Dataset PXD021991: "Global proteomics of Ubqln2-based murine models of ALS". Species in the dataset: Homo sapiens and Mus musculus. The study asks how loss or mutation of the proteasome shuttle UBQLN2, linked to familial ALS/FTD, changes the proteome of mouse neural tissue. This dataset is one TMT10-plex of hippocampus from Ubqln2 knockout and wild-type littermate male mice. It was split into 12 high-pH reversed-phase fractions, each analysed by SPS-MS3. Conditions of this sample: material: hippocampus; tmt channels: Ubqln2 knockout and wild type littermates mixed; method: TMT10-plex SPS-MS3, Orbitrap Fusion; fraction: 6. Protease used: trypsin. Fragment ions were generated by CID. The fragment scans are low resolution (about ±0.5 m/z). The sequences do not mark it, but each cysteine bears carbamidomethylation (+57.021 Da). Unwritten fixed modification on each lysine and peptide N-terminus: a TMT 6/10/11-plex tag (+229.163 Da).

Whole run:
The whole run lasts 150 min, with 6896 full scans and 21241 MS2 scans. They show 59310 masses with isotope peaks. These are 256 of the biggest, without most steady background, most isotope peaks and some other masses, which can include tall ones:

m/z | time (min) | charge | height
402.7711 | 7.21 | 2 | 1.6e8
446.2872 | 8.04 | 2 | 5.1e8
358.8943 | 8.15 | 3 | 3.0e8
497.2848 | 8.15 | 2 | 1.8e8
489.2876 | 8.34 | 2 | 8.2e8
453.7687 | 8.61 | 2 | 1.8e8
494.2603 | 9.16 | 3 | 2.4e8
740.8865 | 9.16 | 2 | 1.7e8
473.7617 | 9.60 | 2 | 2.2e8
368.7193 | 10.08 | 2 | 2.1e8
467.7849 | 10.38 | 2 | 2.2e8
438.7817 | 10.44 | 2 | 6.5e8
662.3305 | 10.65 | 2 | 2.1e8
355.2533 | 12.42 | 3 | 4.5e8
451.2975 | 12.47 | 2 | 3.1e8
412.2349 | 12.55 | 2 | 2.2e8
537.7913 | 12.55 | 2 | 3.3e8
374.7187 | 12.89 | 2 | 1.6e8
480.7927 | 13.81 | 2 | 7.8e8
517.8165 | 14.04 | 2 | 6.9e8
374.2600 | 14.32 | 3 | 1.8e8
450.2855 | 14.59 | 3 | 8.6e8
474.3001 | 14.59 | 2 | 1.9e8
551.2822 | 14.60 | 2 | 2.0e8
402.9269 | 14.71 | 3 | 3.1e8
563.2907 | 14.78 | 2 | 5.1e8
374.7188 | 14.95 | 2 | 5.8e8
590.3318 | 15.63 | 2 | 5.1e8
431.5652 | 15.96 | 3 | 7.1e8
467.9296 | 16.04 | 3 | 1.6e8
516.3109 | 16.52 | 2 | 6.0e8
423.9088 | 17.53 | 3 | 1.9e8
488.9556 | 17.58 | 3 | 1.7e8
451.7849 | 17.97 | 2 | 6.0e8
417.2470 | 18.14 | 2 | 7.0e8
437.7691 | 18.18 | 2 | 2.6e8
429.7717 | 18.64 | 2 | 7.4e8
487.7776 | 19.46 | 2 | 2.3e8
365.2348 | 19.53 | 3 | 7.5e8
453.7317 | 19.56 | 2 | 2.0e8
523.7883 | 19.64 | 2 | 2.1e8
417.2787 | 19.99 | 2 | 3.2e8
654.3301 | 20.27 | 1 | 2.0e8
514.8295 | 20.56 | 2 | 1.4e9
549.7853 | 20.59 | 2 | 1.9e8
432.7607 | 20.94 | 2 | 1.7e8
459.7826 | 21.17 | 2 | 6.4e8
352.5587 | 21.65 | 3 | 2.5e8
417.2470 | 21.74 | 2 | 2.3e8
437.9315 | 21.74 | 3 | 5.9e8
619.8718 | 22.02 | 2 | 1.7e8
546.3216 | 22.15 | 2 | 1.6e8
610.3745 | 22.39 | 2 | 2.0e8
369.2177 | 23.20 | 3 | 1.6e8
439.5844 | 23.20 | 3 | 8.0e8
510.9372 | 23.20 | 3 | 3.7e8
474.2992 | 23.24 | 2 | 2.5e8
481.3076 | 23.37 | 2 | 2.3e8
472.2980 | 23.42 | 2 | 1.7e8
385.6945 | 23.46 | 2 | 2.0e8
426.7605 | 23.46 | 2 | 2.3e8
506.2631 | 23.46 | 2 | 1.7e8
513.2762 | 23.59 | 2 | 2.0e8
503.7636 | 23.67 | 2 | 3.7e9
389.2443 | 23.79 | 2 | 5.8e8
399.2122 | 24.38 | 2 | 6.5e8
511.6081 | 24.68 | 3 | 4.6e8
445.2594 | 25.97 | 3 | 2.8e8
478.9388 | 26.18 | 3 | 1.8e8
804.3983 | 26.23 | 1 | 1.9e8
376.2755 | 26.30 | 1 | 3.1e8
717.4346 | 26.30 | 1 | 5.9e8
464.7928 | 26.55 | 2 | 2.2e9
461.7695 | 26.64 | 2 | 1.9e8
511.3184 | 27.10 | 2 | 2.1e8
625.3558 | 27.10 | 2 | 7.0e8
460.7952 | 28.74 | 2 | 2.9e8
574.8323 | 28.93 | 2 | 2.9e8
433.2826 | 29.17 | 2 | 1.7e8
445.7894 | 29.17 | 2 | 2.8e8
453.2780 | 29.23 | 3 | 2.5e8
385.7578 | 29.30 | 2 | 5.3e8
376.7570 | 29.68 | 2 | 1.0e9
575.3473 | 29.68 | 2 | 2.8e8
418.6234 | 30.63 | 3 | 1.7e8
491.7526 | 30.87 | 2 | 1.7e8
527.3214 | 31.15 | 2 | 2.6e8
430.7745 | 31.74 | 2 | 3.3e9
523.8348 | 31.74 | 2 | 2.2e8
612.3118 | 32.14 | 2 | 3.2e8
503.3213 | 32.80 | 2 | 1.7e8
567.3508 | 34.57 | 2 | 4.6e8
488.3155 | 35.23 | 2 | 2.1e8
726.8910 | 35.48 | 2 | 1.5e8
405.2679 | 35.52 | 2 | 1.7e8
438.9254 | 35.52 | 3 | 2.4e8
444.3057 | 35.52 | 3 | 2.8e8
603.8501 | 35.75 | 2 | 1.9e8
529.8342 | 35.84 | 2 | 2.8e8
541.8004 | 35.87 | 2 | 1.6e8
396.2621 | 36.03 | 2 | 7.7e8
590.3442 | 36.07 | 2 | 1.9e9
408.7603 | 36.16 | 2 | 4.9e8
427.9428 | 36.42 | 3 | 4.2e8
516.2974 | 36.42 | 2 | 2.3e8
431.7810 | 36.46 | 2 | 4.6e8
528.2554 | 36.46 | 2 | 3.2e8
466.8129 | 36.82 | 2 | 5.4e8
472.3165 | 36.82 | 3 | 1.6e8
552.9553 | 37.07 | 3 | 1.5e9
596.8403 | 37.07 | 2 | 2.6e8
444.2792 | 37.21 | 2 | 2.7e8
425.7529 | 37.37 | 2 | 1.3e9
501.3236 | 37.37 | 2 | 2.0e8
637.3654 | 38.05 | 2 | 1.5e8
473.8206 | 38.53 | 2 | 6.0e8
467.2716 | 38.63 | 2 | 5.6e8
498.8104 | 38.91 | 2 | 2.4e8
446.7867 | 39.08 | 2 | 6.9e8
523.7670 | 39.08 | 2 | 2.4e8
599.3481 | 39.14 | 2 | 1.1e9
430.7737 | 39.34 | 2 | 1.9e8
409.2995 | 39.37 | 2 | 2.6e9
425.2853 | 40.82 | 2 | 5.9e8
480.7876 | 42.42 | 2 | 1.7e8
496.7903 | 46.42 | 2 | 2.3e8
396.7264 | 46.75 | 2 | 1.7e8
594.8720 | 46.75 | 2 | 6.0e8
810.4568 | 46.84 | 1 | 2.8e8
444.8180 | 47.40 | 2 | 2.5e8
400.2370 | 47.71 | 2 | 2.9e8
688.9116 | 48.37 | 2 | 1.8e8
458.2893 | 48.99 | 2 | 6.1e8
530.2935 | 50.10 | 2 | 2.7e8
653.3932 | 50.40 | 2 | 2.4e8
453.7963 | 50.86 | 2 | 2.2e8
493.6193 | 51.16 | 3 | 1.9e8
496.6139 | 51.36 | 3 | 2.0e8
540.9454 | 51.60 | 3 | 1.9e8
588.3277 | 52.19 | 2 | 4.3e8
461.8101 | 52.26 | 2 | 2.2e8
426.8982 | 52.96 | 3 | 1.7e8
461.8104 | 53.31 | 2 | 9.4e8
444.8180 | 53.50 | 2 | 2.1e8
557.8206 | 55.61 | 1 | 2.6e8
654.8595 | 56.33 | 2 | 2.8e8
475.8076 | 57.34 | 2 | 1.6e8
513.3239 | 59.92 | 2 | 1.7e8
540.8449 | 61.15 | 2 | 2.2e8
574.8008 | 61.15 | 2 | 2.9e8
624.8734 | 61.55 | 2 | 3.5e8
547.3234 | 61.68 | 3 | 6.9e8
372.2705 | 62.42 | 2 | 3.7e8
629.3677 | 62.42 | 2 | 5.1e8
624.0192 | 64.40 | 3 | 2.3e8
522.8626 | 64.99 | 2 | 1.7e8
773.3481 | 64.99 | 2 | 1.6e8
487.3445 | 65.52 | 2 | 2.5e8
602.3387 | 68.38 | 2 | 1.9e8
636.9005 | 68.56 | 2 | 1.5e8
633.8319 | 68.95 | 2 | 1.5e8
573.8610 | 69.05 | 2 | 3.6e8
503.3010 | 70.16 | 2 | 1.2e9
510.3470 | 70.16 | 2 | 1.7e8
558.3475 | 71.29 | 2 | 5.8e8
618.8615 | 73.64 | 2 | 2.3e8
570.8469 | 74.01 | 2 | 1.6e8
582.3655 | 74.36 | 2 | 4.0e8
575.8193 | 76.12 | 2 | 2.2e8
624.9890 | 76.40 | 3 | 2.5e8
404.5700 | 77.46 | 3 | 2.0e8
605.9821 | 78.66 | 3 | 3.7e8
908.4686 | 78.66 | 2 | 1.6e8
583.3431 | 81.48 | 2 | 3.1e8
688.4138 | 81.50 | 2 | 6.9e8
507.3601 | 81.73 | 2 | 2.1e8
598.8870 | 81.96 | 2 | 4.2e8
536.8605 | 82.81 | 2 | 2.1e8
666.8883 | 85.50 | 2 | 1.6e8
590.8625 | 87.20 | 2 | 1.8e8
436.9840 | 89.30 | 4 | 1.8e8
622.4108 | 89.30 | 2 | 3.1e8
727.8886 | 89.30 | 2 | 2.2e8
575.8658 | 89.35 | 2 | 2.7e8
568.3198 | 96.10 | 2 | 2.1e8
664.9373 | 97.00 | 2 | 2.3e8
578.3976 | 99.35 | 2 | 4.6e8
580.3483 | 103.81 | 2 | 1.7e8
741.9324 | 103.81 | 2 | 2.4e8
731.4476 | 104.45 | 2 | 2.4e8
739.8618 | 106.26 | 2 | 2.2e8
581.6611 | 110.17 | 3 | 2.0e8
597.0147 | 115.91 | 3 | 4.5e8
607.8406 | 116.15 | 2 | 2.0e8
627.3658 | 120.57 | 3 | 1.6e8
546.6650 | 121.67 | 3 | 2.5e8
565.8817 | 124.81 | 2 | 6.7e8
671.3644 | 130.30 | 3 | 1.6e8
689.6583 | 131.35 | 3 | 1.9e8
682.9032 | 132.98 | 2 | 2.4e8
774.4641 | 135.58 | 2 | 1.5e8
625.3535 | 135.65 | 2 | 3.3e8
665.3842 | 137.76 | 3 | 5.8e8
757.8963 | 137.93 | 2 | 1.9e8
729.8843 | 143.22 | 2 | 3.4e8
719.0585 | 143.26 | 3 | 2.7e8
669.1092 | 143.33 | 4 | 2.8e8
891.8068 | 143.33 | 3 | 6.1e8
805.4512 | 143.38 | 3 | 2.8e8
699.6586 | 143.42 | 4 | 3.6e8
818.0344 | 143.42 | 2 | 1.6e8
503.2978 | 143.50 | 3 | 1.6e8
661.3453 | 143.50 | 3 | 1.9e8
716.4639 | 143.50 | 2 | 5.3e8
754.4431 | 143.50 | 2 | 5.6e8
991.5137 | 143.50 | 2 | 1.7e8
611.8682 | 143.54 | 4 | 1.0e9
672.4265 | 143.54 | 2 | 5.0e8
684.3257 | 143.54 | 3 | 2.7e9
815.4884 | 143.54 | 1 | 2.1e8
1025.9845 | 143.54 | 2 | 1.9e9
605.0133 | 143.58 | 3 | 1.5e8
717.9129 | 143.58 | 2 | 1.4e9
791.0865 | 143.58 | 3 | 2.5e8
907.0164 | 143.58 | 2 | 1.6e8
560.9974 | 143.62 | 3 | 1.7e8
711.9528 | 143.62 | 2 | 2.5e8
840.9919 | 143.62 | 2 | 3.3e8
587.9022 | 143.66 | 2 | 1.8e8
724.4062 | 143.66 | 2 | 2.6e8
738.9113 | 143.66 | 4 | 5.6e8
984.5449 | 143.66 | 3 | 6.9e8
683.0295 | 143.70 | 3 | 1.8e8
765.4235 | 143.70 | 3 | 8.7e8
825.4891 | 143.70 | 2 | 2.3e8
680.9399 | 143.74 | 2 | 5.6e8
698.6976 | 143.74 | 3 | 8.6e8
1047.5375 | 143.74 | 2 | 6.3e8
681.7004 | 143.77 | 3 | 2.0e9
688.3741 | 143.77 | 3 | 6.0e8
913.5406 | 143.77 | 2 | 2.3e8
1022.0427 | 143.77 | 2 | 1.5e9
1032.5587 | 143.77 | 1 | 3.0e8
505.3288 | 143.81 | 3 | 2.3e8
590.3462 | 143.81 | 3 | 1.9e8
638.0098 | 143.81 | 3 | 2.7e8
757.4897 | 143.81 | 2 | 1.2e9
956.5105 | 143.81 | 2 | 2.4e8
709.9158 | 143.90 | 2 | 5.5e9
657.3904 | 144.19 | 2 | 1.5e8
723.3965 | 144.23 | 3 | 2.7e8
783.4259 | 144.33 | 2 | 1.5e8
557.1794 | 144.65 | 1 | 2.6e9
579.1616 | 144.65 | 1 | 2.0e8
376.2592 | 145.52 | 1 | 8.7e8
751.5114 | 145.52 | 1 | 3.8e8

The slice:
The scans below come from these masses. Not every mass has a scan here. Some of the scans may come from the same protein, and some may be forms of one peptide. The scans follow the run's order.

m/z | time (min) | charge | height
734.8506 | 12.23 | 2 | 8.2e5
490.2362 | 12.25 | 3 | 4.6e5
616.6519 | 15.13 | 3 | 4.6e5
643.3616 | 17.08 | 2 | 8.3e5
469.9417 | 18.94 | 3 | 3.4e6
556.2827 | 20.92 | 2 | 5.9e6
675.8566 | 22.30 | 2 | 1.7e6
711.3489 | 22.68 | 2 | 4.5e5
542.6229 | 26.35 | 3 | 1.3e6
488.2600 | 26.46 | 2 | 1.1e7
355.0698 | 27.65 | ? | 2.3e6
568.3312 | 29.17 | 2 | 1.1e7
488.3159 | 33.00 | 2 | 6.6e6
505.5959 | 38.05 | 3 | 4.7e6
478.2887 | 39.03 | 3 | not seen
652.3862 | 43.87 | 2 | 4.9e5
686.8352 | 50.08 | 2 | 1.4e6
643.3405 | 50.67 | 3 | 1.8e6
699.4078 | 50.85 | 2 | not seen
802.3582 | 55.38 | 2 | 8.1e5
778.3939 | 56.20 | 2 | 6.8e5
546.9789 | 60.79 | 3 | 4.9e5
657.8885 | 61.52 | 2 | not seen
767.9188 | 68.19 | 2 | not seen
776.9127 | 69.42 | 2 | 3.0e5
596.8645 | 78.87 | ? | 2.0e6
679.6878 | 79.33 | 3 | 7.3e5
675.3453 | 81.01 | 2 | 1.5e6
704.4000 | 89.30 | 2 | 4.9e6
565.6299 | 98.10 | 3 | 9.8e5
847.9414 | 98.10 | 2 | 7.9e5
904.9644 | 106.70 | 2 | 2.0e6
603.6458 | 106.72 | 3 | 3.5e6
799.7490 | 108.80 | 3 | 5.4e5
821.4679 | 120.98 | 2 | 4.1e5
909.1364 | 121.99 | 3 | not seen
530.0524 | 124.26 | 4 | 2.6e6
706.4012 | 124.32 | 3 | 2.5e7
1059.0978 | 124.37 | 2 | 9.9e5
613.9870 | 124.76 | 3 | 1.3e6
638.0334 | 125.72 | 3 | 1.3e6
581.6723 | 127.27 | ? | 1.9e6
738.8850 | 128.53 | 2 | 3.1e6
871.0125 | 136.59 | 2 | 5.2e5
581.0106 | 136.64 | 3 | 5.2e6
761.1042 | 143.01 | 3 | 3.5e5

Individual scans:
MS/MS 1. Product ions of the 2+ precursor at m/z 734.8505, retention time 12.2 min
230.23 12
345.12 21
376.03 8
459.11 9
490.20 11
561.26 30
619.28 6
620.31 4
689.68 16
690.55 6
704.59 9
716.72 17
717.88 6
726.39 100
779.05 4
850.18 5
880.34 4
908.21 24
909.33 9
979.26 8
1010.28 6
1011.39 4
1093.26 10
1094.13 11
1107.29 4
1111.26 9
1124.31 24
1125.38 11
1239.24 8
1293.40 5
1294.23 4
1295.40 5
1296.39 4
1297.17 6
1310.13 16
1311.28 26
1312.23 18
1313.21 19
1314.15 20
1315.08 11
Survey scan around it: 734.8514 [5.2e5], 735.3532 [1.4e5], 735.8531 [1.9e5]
Peak labels: 345.12 b1, 376.03 y1, 459.11 b2, 490.20 y2, 561.26 y3, 619.28 b3, 779.05 b4, 850.18 y5, 880.34 a5, 908.21 b5, 909.33 b5 M+1, 979.26 b6, 1010.28 y6, 1011.39 y6 M+1, 1093.26 b7, 1107.29 y7-NH3, 1124.31 y7, 1125.38 y7 M+1
Potential peptides:
#1 DNCCEANK (confidence 99%)

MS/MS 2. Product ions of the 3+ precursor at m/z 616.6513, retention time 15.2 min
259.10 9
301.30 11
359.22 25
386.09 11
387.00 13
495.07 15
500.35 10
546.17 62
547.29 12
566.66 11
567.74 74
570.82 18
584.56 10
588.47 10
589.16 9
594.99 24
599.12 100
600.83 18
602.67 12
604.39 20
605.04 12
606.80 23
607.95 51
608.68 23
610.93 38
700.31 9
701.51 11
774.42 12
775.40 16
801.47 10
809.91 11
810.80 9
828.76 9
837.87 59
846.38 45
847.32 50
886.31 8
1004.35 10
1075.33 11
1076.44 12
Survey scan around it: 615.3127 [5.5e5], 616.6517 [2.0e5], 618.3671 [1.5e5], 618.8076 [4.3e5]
Peak labels: 259.10 y4++, 301.30 b1, 359.22 y6++, 546.17 b4, 547.29 b4 M+1, 566.66 b11++, 567.74 y11++, 610.93 precursor-H2O+++, 700.31 y6-NH3, 774.42 y16++, 801.47 b7, 837.87 b16++, 846.38 y7
Potential peptides:
#1 ASSAAPSGSGEAESVRR (confidence 99%)

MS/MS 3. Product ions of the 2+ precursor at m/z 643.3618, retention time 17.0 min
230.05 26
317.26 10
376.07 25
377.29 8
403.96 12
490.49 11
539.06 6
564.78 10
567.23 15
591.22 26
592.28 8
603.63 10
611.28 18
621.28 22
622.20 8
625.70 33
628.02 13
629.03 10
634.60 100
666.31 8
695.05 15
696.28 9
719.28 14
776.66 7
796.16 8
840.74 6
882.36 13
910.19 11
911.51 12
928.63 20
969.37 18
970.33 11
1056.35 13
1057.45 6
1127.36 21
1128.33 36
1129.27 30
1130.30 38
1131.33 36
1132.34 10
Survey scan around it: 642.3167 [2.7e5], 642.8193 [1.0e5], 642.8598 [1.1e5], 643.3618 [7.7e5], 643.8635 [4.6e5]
Peak labels: 317.26 b1, 376.07 y1 or a2, 403.96 b2, 539.06 a3, 567.23 b3, 591.22 y3, 592.28 y3 M+1, 634.60 precursor-H2O++, 695.05 b4, 719.28 y4, 796.16 b5, 882.36 y5, 910.19 b6, 969.37 y6, 970.33 y6 M+1
Potential peptides:
#1 SSYQTNK (confidence 99%)

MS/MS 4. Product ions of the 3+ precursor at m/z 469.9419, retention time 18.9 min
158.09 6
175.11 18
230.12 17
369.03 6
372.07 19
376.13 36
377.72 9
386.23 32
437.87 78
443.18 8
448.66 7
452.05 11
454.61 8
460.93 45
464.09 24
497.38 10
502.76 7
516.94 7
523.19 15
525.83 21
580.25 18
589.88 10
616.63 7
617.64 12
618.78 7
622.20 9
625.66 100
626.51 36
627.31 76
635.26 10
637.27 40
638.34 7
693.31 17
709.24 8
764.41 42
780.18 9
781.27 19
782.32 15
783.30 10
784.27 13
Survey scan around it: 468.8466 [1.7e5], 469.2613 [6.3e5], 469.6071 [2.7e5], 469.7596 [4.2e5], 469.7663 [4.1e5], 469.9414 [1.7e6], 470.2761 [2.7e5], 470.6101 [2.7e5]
Peak labels: 376.13 y1, 386.23 b4++ or b1, 443.18 b6++, 464.09 precursor-H2O+++, 502.76 y7-H2O++, 516.94 b7++, 523.19 y2, 580.25 y3, 637.27 y4, 638.34 y4 M+1
Potential peptides:
#1 RQQEGGFK (confidence 99%)

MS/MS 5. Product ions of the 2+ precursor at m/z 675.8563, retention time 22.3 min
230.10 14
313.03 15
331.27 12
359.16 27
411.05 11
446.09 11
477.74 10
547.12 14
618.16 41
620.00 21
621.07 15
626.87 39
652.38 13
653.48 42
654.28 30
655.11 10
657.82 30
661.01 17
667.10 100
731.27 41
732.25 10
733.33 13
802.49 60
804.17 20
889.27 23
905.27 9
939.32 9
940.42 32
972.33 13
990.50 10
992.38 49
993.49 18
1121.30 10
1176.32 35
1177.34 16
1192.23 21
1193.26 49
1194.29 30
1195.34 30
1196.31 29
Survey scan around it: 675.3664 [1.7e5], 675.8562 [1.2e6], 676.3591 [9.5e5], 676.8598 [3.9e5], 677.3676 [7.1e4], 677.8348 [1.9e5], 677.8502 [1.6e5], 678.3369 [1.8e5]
Peak labels: 359.16 b1, 446.09 b2, 547.12 b3, 618.16 b4, 620.00 y6, 667.10 precursor-H2O++, 731.27 b5, 732.25 b5 M+1, 733.33 y7, 802.49 b6, 804.17 y8, 889.27 b7, 905.27 y9, 972.33 b8-H2O, 990.50 b8, 992.38 y10, 993.49 y10 M+1, 1176.32 b10, 1177.34 b10 M+1
Potential peptides:
#1 ESTALASTGER (confidence 99%)

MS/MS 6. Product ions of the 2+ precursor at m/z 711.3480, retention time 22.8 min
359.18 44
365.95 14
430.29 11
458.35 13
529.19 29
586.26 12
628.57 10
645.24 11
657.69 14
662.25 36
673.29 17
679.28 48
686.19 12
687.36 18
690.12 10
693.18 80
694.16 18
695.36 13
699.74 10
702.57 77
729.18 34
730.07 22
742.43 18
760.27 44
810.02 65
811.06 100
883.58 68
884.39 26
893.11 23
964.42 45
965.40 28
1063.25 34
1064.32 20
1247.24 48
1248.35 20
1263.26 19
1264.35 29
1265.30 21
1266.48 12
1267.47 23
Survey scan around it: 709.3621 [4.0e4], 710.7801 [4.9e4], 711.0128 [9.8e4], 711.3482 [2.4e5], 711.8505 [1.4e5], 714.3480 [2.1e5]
Peak labels: 359.18 b1, 430.29 a2, 458.35 b2, 529.19 b3, 586.26 b4, 645.24 a5 or y6-NH3, 662.25 y6, 673.29 b5, 702.57 precursor-H2O++, 760.27 b6, 893.11 y9, 964.42 y10, 965.40 y10 M+1, 1063.25 y11, 1064.32 y11 M+1, 1247.24 b11, 1248.35 b11 M+1
Potential peptides:
#1 EVAGSSPGSMDR (confidence 99%)

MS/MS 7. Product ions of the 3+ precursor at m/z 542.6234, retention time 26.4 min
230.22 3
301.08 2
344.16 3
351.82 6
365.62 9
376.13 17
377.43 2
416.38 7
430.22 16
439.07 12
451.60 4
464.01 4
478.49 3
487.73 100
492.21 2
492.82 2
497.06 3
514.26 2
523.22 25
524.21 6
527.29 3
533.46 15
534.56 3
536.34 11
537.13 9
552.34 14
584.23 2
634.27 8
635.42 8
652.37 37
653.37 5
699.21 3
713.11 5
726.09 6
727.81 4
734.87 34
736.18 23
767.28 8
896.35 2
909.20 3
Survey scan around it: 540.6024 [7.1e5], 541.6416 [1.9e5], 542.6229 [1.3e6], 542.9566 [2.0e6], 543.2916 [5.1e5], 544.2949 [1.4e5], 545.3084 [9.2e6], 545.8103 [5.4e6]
Peak labels: 301.08 b3++, 365.62 b4++, 376.13 y1, 430.22 b5++, 487.73 b6++, 514.26 b2, 523.22 y2, 524.21 y2 M+1, 552.34 b7++, 584.23 b3-NH3, 634.27 y3-H2O, 652.37 y3, 653.37 y3 M+1, 767.28 y4, 896.35 y5
Potential peptides:
#1 RQSEEDEFK (confidence 99%)

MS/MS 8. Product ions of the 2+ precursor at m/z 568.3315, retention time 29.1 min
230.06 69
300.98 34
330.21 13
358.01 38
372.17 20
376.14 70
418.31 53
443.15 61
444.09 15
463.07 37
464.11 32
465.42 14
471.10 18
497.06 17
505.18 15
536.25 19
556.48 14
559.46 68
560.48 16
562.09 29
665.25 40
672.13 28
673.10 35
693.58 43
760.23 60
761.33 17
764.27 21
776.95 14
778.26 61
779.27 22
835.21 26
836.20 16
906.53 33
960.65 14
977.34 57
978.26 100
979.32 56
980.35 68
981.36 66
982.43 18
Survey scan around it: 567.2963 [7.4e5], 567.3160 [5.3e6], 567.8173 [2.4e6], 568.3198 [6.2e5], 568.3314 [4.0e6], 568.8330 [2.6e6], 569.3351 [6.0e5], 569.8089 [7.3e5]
Peak labels: 300.98 b1, 372.17 b2, 376.14 y1, 418.31 y6++, 443.15 b3, 444.09 b3 M+1, 505.18 y2, 559.46 precursor-H2O++, 562.09 y3, 760.23 b6, 761.33 b6 M+1, 764.27 y5, 835.21 y6, 836.20 y6 M+1
Potential peptides:
#1 AAAMGEK (confidence 99%)

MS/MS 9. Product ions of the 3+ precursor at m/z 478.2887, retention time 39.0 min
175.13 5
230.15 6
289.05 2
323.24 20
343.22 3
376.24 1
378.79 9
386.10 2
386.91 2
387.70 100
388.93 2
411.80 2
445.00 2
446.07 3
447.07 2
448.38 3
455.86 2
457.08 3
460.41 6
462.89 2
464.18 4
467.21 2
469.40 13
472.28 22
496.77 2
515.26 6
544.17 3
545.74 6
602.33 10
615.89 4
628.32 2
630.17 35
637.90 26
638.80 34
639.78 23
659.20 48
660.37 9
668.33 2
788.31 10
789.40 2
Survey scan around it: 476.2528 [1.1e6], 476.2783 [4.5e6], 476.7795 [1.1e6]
Peak labels: 175.13 y1, 323.24 y3++, 343.22 b1, 378.79 y4-H2O++, 387.70 y4++, 472.28 precursor-H2O+++, 515.26 y2-NH3, 544.17 b3, 545.74 y7++, 628.32 y3-NH3, 630.17 b7++, 659.20 b4, 660.37 b4 M+1, 788.31 b5, 789.40 b5 M+1
Potential peptides:
#1 LSNDEIKR (confidence 95%)

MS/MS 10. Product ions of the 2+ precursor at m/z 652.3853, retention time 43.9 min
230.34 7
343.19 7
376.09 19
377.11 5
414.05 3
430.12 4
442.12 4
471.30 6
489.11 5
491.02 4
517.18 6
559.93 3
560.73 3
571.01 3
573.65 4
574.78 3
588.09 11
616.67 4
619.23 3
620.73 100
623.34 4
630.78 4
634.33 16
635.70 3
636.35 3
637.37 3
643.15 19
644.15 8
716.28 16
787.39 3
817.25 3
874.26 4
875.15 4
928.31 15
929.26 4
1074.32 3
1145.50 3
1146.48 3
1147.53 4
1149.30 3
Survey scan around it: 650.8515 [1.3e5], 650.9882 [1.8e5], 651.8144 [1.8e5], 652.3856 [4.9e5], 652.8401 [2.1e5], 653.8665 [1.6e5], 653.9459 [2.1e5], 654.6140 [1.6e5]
Peak labels: 376.09 y1, 377.11 y1 M+1, 430.12 b2, 489.11 a3, 491.02 y2, 517.18 b3, 588.09 b4, 619.23 y3, 643.15 precursor-H2O++, 716.28 y4, 787.39 y5, 874.26 y6, 928.31 b7, 929.26 b7 M+1
Potential peptides:
#1 SLSAPQDK (confidence 99%)

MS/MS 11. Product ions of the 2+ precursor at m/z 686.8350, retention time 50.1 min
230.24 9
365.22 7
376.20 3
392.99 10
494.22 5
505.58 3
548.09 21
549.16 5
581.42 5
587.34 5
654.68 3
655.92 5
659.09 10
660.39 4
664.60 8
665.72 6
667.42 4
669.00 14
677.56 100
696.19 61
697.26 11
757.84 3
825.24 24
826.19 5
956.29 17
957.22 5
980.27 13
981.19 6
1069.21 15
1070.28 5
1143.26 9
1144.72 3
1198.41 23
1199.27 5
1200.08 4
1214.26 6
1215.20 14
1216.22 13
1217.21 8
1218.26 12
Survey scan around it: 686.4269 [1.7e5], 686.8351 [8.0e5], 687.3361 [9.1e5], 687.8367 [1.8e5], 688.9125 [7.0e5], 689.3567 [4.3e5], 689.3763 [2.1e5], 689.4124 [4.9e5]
Peak labels: 365.22 a1, 392.99 b1, 494.22 b2, 548.09 y4, 549.16 y4 M+1, 659.09 y5-H2O, 677.56 precursor-H2O++, 696.19 b4, 697.26 b4 M+1, 825.24 b5, 826.19 b5 M+1, 956.29 b6, 957.22 b6 M+1, 980.27 y8, 981.19 y8 M+1, 1198.41 b8, 1199.27 b8 M+1
Potential peptides:
#1 YTSDEMLER (confidence 99%)

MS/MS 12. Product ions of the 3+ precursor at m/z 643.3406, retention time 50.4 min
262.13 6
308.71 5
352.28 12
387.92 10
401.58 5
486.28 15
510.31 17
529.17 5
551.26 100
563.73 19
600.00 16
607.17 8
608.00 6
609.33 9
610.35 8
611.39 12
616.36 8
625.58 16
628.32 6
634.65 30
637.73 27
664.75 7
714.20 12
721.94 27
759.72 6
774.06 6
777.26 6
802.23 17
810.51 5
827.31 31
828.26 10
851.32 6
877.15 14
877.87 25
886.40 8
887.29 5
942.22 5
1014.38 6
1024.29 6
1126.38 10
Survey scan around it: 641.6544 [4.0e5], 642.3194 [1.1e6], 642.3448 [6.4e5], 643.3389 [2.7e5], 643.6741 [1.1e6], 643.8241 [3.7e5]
Peak labels: 308.71 b3++, 352.28 b4++, 401.58 b5++, 486.28 y4, 551.26 b8++, 563.73 y10++, 600.00 y5, 616.36 b3, 664.75 b10++, 714.20 y6, 721.94 b11++, 802.23 b5, 827.31 y7, 828.26 y7 M+1, 877.87 b14++, 942.22 y8, 1126.38 y10
Potential peptides:
#1 RTESVPSDINNPVDR (confidence 99%)

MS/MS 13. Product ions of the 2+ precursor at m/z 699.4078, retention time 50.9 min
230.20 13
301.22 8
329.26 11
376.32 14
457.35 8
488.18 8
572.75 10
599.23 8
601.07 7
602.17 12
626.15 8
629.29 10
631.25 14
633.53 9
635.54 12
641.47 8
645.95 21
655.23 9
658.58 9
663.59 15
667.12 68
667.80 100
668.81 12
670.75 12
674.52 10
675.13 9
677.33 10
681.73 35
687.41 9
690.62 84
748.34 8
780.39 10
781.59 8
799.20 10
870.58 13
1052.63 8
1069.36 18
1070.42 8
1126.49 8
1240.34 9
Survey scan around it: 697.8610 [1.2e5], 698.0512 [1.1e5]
Peak labels: 301.22 a1, 329.26 b1, 457.35 b2, 599.23 b4, 629.29 y6, 690.62 precursor-H2O++, 799.20 y8, 870.58 y9, 1052.63 y11-NH3, 1069.36 y11, 1070.42 y11 M+1, 1126.49 b10
Potential peptides:
#1 VQAAGLGTQAPR (confidence 99%)

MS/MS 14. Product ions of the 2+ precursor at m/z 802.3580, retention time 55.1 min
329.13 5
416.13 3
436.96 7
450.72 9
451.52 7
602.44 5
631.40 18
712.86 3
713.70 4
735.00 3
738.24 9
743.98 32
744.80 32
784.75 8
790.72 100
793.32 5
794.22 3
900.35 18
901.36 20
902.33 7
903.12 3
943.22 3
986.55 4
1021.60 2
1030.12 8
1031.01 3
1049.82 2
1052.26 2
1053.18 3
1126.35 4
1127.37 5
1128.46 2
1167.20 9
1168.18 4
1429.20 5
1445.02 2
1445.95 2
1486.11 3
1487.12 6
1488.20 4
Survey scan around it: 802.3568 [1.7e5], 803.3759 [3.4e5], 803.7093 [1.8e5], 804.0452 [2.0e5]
Peak labels: 436.96 y3, 1052.26 b8, 1053.18 y9, 1167.20 b9, 1168.18 b9 M+1, 1429.20 b11
Potential peptides:
#1 FSSGGEEEDFDR (confidence 90%)

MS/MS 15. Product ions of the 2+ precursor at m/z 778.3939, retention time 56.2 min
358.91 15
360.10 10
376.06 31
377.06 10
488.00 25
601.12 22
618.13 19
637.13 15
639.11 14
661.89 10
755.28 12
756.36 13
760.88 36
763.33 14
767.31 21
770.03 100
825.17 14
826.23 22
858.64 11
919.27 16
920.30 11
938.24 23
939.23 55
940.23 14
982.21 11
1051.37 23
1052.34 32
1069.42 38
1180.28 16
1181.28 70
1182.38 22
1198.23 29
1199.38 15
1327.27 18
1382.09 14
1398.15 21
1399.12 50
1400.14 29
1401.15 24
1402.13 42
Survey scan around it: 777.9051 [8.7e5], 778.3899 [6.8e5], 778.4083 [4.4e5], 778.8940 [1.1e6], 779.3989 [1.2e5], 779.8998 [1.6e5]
Peak labels: 358.91 b1 or y3-NH3, 376.06 y3, 377.06 y3 M+1, 488.00 b2, 601.12 y5-NH3, 618.13 y5, 770.03 precursor-NH3++, 825.17 b5, 938.24 b6, 1051.37 b7, 1180.28 b8 or y10-NH3
Potential peptides:
#1 EESSYILESNR (confidence 50%)
#2 EESSYLLESNR (confidence 50%)

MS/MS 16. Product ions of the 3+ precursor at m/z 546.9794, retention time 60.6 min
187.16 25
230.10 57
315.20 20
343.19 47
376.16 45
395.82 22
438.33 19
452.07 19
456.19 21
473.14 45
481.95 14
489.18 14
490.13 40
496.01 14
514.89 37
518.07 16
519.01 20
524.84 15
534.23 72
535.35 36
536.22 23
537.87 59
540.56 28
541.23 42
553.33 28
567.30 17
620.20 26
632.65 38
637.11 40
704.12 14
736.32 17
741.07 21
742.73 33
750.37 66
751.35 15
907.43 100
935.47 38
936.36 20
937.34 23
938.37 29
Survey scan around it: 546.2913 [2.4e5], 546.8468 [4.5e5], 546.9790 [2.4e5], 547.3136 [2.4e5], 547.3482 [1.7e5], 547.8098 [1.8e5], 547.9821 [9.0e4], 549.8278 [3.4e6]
Peak labels: 376.16 y1, 395.82 b4++, 452.07 b5++, 489.18 y7++, 496.01 b6++, 534.23 y3, 541.23 precursor-H2O+++, 553.33 b7++, 632.65 b9++, 736.32 y5
Potential peptides:
#1 REFQLSDSAK (confidence 99%)

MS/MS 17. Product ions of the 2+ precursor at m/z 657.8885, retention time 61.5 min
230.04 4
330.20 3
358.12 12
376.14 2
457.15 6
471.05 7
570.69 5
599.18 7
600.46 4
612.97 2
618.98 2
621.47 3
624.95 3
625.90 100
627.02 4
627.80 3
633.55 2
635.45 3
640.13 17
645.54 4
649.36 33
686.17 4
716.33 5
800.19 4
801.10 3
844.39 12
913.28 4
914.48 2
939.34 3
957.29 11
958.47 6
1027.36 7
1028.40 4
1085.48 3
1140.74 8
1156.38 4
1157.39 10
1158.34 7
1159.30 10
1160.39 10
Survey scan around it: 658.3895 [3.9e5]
Peak labels: 330.20 a1, 358.12 b1, 471.05 b2, 599.18 b3, 686.17 b4, 716.33 y6, 800.19 b5, 844.39 y7, 913.28 b6, 914.48 b6 M+1, 939.34 y8-H2O, 957.29 y8, 958.47 y8 M+1, 1027.36 b7, 1028.40 b7 M+1, 1140.74 b8
Potential peptides:
#1 QIQSNLNIR (confidence 99%)

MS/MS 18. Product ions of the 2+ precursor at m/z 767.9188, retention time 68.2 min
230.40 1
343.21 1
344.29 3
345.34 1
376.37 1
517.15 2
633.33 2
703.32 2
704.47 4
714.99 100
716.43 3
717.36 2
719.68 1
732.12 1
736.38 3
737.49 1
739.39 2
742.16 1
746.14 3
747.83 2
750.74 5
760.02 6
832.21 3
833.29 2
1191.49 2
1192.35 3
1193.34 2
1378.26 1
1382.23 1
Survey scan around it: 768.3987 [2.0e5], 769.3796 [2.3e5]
Peak labels: 344.29 b1
Potential peptides:
#1 NPFDEAQQK (confidence 90%)

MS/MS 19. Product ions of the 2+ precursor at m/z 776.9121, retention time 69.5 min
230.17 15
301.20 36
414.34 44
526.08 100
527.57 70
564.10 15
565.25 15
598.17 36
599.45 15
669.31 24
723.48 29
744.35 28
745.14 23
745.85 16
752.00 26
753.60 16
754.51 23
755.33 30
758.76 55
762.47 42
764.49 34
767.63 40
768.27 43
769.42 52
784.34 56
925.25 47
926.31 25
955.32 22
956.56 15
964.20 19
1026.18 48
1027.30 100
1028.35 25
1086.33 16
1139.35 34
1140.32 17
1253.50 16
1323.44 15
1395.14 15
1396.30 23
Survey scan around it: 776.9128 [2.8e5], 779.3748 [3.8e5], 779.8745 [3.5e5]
Peak labels: 301.20 b1, 414.34 b2, 526.08 y4, 598.17 b4, 669.31 b5, 767.63 precursor-H2O++, 769.42 y6, 784.34 b6, 955.32 y8, 1026.18 y9, 1027.30 b8, 1028.35 b8 M+1, 1139.35 y10, 1140.32 y10 M+1
Potential peptides:
#1 ALLAADQDTSYR (confidence 99%)

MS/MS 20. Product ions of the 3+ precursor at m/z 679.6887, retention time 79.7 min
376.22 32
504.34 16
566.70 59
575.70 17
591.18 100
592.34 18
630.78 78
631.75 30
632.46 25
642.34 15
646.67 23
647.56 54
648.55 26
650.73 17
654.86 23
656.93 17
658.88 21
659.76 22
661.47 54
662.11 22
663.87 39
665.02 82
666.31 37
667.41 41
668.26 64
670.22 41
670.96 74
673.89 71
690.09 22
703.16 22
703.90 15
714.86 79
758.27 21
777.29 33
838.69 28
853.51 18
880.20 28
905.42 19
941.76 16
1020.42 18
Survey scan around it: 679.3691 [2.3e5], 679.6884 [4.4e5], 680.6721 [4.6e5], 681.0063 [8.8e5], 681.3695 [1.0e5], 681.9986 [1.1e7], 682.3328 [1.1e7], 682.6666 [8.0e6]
Peak labels: 376.22 y1, 504.34 y2, 566.70 b8++, 591.18 y3, 592.34 y3 M+1, 630.78 b9++, 690.09 y4, 703.16 y10++, 714.86 b11-H2O++, 758.27 b12-H2O++, 777.29 y5, 838.69 y13++, 880.20 b6, 905.42 y6, 1020.42 y7
Potential peptides:
#1 MVGDFTHDQSVSQK (confidence 99%)

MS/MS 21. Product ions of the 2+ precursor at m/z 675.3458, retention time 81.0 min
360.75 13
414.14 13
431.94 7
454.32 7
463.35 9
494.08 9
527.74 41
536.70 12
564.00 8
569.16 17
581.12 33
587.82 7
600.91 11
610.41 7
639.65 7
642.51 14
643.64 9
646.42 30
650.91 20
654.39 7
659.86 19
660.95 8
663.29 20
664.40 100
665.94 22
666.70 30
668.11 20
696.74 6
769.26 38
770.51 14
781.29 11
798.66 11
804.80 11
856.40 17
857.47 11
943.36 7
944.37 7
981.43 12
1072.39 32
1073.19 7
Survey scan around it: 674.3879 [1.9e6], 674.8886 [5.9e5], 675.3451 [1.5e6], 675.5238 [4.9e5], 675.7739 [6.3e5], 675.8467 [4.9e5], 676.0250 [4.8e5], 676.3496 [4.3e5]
Peak labels: 494.08 y4, 564.00 y5-NH3, 569.16 b3, 581.12 y5, 666.70 precursor-H2O++, 769.26 b5, 781.29 y7, 856.40 b6, 857.47 b6 M+1, 943.36 b7, 1072.39 b8, 1073.19 b8 M+1
Potential peptides:
#1 EPITVSSEQM (confidence 98%)

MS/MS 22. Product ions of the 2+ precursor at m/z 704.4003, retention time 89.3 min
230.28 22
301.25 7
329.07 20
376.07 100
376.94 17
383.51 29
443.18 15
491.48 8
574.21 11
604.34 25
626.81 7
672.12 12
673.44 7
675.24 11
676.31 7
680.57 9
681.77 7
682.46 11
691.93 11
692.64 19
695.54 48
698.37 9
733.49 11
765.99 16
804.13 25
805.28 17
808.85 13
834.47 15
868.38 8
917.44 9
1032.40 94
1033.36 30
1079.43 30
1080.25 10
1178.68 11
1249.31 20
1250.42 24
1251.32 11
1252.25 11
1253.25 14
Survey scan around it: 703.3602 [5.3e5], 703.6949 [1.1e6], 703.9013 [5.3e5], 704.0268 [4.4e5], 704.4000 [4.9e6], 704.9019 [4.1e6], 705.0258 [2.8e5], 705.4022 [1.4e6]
Peak labels: 301.25 a1, 329.07 b1, 376.07 y1, 376.94 y1 M+1, 443.18 b2, 491.48 y2, 574.21 b3, 604.34 y3, 675.24 b4, 695.54 precursor-H2O++, 733.49 y4, 804.13 b5, 834.47 y5, 917.44 b6, 1032.40 b7, 1033.36 b7 M+1, 1079.43 y7, 1080.25 y7 M+1
Potential peptides:
#1 VNMTELDK (confidence 99%)

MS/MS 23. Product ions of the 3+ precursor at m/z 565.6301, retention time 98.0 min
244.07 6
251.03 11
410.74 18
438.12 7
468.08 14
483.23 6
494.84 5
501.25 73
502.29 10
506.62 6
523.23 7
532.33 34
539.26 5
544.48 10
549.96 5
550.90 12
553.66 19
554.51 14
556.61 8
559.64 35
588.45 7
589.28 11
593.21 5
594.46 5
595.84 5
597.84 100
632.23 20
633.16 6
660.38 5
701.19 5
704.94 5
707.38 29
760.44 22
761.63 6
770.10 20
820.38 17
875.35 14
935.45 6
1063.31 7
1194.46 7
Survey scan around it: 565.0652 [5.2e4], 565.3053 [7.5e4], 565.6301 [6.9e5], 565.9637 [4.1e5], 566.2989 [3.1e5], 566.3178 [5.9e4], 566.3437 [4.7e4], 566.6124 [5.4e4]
Peak labels: 251.03 y4++, 410.74 b5++, 438.12 y7++, 468.08 b6++, 483.23 y4-H2O, 494.84 y8++, 501.25 y4, 502.29 y4 M+1, 523.23 b7-H2O++, 532.33 b7++, 559.64 precursor-H2O+++, 589.28 b8-H2O++ or b8-NH3++, 593.21 b3, 597.84 b8++, 632.23 y5, 633.16 y5 M+1, 707.38 b4, 760.44 y6, 761.63 y6 M+1, 820.38 b5, 875.35 y7, 935.45 b6, 1194.46 b8
Potential peptides:
#1 YSINIDQMPQTR (confidence 99%)

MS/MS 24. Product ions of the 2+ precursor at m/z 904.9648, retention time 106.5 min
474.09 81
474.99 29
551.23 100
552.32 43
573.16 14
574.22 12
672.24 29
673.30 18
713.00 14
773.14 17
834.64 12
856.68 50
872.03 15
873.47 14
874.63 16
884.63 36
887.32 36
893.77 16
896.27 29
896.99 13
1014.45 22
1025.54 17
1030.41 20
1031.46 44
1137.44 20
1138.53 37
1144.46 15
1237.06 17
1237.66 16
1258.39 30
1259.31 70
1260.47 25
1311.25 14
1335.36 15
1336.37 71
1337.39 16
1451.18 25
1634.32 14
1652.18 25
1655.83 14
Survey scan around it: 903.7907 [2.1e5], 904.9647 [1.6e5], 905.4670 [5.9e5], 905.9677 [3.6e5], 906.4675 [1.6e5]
Peak labels: 474.09 b2, 474.99 b2 M+1, 551.23 y5, 552.32 y5 M+1, 573.16 b3, 672.24 b4, 1030.41 b7, 1137.44 y10, 1258.39 b9
Potential peptides:
#1 EDVVTEQIDFSAAR (confidence 99%)

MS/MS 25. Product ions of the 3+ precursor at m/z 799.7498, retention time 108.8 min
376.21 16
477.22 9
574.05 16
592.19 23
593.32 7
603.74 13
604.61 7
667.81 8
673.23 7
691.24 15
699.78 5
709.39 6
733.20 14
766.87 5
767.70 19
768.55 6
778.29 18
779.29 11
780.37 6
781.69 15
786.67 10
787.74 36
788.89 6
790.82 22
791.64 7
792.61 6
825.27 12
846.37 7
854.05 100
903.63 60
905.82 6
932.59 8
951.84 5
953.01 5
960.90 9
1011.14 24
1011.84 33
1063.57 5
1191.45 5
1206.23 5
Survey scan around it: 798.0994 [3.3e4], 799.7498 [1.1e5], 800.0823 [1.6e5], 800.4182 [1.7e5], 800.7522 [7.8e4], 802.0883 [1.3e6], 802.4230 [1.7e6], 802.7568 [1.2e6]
Peak labels: 376.21 y1, 477.22 y2, 592.19 y3, 593.32 y3 M+1, 603.74 b11++, 667.81 b12++, 673.23 y4-H2O, 691.24 y4, 733.20 b13++, 778.29 y12-NH3++ or y12-H2O++, 786.67 y12++, 825.27 b7, 854.05 b15++, 903.63 b16++, 932.59 y6, 951.84 b17-H2O++, 960.90 b17++, 1011.84 b18++, 1063.57 y7, 1191.45 y8
Potential peptides:
#1 GGYGGGM(+15.99)PANVQMQLVDTK (confidence 90%)

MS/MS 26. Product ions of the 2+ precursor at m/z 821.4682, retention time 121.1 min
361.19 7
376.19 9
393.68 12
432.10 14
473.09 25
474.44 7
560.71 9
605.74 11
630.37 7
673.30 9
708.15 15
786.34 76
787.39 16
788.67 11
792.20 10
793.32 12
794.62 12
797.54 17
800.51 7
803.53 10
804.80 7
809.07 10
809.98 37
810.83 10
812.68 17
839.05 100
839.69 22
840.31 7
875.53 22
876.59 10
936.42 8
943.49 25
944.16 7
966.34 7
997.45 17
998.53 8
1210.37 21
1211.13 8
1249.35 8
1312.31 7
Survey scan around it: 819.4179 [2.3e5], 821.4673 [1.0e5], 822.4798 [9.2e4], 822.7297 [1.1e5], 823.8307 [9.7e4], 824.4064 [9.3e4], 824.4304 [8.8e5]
Peak labels: 361.19 b1, 376.19 y1, 432.10 b2, 473.09 y2, 605.74 y9++, 673.30 y4, 812.68 precursor-H2O++, 1210.37 y9
Potential peptides:
#1 MAPPIDDLSPK (confidence 99%)

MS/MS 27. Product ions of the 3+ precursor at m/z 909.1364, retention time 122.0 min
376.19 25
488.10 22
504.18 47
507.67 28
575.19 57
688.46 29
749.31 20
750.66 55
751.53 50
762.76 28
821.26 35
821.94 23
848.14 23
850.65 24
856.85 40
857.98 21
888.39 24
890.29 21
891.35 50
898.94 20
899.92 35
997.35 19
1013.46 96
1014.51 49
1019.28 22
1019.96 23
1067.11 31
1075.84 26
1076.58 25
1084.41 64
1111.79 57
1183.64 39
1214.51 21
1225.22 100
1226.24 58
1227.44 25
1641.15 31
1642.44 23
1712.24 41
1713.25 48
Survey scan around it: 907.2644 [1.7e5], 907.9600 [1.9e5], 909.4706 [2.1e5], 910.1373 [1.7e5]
Peak labels: 376.19 y1, 504.18 y2, 507.67 y7++, 575.19 y3, 688.46 y4, 750.66 y12++, 762.76 b13-H2O++, 821.26 b14++, 848.14 b15-H2O++ or b15-NH3++, 856.85 b15++, 890.29 b7-NH3, 1013.46 y7, 1014.51 y7 M+1, 1019.96 b18++, 1067.11 b19-H2O++ or b8, 1075.84 b19++, 1084.41 y8, 1111.79 b20++, 1183.64 y9, 1225.22 b10, 1226.24 b10 M+1
Potential peptides:
#1 GDVM(+15.99)STACGTPGYVAPEVLAQK (confidence 75%)
#2 GDVMSTACGTP(+15.99)GYVAPEVLAQK (confidence 10%)

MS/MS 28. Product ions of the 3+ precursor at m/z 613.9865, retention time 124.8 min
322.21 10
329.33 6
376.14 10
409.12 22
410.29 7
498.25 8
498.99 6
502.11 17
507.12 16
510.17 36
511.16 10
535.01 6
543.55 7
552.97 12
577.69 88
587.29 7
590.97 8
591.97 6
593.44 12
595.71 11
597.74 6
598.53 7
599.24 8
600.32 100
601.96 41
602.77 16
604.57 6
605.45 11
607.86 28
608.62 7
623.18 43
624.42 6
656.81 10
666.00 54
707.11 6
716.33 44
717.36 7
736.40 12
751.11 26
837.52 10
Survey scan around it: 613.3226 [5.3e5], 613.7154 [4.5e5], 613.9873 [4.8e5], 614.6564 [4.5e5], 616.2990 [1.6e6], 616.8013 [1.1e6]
Peak labels: 322.21 y2, 409.12 y3, 410.29 y3 M+1, 502.11 b6++, 510.17 y4, 511.16 y4 M+1, 552.97 b7++, 600.32 b3, 623.18 y5, 656.81 b9-H2O++, 666.00 b9++, 716.33 b10++, 736.40 y6, 751.11 b11-H2O++, 837.52 y7
Potential peptides:
#1 LEQENCTLLTSFR (confidence 99%)

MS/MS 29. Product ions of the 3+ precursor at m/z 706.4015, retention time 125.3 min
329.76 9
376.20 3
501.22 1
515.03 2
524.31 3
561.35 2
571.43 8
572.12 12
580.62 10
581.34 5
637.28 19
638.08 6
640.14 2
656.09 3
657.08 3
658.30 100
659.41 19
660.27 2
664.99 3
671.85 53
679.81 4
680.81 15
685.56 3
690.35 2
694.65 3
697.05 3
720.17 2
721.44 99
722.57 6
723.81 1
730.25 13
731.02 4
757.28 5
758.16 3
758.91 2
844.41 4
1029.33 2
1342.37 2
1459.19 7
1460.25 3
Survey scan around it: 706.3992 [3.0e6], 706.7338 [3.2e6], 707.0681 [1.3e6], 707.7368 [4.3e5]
Peak labels: 329.76 y4++, 376.20 y1, 501.22 b3, 524.31 b9++, 561.35 y3, 572.12 b10-H2O++ or b10-NH3++, 580.62 b10++, 637.28 b11++ or y10++, 658.30 y4, 659.41 y4 M+1, 671.85 b12-H2O++, 680.81 b12++ or y11++, 721.44 b13-H2O++, 730.25 b13++ or a6, 757.28 y5, 758.16 y5 M+1, 844.41 y6
Potential peptides:
#1 AAEGISSDSLLSVPGQK (confidence 99%)

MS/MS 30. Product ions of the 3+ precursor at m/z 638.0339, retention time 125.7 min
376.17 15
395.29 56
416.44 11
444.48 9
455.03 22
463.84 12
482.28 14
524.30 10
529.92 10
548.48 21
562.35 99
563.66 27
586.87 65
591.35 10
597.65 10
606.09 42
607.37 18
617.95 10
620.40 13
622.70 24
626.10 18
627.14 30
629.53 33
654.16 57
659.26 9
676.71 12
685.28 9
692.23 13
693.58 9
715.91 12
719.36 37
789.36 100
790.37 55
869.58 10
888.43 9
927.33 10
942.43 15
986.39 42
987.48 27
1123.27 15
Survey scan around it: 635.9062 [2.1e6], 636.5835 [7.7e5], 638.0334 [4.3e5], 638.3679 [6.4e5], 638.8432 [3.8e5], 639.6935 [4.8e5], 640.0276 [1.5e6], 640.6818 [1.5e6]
Peak labels: 376.17 a2, 395.29 y7++, 463.84 y8++, 482.28 y4, 562.35 b9++, 597.65 y11++, 606.09 b4, 654.16 y12++, 659.26 b11++, 692.23 y6, 715.91 b12++, 719.36 b5, 789.36 y7, 790.37 y7 M+1, 869.58 b15++, 986.39 b8, 987.48 b8 M+1, 1123.27 b9
Potential peptides:
#1 SSSDLPAVHPPLPPLR (confidence 99%)

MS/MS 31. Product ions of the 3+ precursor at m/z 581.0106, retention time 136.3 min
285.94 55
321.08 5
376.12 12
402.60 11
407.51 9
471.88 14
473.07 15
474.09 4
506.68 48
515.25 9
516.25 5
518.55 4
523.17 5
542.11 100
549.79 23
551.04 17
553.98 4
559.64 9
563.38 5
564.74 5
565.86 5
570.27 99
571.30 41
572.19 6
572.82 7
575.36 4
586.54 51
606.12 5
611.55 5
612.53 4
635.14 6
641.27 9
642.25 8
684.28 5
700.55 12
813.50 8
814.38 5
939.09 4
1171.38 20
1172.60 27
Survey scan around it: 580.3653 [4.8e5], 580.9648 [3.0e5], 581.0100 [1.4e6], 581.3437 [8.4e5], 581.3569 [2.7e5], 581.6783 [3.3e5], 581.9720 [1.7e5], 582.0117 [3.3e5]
Peak labels: 285.94 y3++, 321.08 y4++, 376.12 y1, 471.88 b6++, 473.07 y2, 474.09 y2 M+1, 515.25 b7++, 542.11 b8-H2O++, 551.04 b8++, 570.27 y3, 571.30 y3 M+1, 586.54 b9++, 641.27 y4, 813.50 b5, 814.38 b5 M+1, 1171.38 b9
Potential peptides:
#1 VEELIESAAPPK (confidence 99%)

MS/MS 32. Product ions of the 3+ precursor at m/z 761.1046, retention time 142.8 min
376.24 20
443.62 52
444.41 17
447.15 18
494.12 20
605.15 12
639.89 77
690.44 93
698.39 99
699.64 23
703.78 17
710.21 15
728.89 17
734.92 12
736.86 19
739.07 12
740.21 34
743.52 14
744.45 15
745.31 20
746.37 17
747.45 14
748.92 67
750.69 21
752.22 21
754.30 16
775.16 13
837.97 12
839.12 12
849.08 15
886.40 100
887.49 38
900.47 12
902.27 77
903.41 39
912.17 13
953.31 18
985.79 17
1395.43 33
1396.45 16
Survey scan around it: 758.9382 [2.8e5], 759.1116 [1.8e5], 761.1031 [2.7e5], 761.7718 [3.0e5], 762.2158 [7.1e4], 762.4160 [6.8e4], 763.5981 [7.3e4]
Peak labels: 376.24 y1, 443.62 y5++, 698.39 b10++, 886.40 y5, 887.49 y5 M+1, 953.31 b14++ or y14++, 1395.43 b10, 1396.45 b10 M+1
Potential peptides:
#1 FEQDFLTIGDLQLRK (confidence 60%)
#2 something unlisted (confidence 40%)

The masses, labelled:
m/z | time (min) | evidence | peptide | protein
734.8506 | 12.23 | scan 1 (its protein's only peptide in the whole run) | DNCCEANK | Ncam2 (rests on one peptide)
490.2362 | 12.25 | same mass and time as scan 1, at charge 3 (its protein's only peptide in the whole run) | DNCCEANK | Ncam2 (rests on one peptide)
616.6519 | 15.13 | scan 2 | ASSAAPSGSGEAESVRR | Pank2
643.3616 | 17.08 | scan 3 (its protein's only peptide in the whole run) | SSYQTNK | Cstb (rests on one peptide)
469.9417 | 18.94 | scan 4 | RQQEGGFK | Pspc1
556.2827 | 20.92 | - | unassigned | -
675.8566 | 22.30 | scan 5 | ESTALASTGER | Phf3
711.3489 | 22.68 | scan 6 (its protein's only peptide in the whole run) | EVAGSSPGSMDR | Irak2 (rests on one peptide)
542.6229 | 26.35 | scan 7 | RQSEEDEFK | Pakap
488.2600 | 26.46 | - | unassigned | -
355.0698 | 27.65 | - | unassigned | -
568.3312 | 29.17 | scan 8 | AAAMGEK | Ksr1
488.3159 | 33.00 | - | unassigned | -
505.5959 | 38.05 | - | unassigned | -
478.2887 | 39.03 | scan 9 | LSNDEIKR | Daam1
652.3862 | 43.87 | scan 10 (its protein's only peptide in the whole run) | SLSAPQDK | Ripk2 (rests on one peptide)
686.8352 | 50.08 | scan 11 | YTSDEMLER | Ablim3
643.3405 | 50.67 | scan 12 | RTESVPSDINNPVDR | Ksr1
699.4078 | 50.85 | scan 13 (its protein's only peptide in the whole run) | VQAAGLGTQAPR | Gatc (rests on one peptide)
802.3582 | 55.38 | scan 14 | FSSGGEEEDFDR | Ablim3
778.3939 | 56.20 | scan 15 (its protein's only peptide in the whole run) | EESSYILESNR (I or L uncertain) | Rufy3 (rests on one peptide)
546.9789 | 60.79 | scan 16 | REFQLSDSAK | Gna11
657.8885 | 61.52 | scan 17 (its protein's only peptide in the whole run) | QIQSNLNIR | Ly86 (rests on one peptide)
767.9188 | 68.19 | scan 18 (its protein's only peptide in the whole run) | NPFDEAQQK | Riox2 (rests on one peptide)
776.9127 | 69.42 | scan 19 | ALLAADQDTSYR | Dmxl2
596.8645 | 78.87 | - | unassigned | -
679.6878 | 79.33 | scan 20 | MVGDFTHDQSVSQK | Nup205
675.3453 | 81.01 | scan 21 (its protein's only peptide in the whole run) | EPITVSSEQM | Ca2 (rests on one peptide)
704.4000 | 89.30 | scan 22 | VNMTELDK | Daam1
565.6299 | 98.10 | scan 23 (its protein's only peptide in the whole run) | YSINIDQMPQTR | Adgrb1 (rests on one peptide)
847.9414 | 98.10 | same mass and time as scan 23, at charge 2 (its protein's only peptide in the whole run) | YSINIDQMPQTR | Adgrb1 (rests on one peptide)
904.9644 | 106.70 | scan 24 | EDVVTEQIDFSAAR | Pakap
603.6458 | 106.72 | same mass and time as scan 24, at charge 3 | EDVVTEQIDFSAAR | Pakap
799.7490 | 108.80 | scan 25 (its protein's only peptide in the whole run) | GGYGGGM(+15.99)PANVQMQLVDTK | Cdc42se2 (rests on one peptide)
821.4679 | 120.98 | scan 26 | MAPPIDDLSPK | Phf3
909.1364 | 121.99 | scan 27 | GDVM(+15.99)STACGTPGYVAPEVLAQK (site uncertain) | Camk1d
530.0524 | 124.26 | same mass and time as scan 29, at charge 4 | AAEGISSDSLLSVPGQK | Dmxl2
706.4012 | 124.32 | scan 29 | AAEGISSDSLLSVPGQK | Dmxl2
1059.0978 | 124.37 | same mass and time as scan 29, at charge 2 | AAEGISSDSLLSVPGQK | Dmxl2
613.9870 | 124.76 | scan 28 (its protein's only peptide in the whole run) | LEQENCTLLTSFR | Wdfy2 (rests on one peptide)
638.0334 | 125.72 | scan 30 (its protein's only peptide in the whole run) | SSSDLPAVHPPLPPLR | Asap2 (rests on one peptide)
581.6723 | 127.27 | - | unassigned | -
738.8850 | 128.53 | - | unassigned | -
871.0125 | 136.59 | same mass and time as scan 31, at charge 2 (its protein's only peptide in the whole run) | VEELIESAAPPK | Ark2n (rests on one peptide)
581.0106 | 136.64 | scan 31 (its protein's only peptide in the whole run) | VEELIESAAPPK | Ark2n (rests on one peptide)
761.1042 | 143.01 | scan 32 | FEQDFLTIGDLQLRK (uncertain) | Pank2, if the peptide is right

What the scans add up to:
- Scans 5 and 26: 2 peptides of PHD finger protein 3 (Phf3, B2RQG2). These scans cover residues 858-868 and 1104-1114 of its 2025 residues.
- Scans 7 and 24: 2 peptides of PALM2-AKAP2 fusion protein (Pakap, O54931). These scans cover residues 68-76 and 531-544 of its 1089 residues.
- Scans 8 and 12: 2 peptides of Kinase suppressor of Ras 1 (Ksr1, Q61097). These scans cover residues 8-14 and 389-403 of its 873 residues.
- Scans 9 and 22: 2 peptides of Disheveled-associated activator of morphogenesis 1 (Daam1, Q8BPM0). These scans cover residues 704-711 and 886-893 of its 1077 residues.
- Scans 11 and 14: 2 peptides of Actin-binding LIM protein 3 (Ablim3, Q69ZX8). These scans cover residues 335-343 and 501-512 of its 682 residues.
- Scans 19 and 29: 2 peptides of DmX-like protein 2 (Dmxl2, Q8BPN8). These scans cover residues 925-941 and 1432-1443 of its 3032 residues.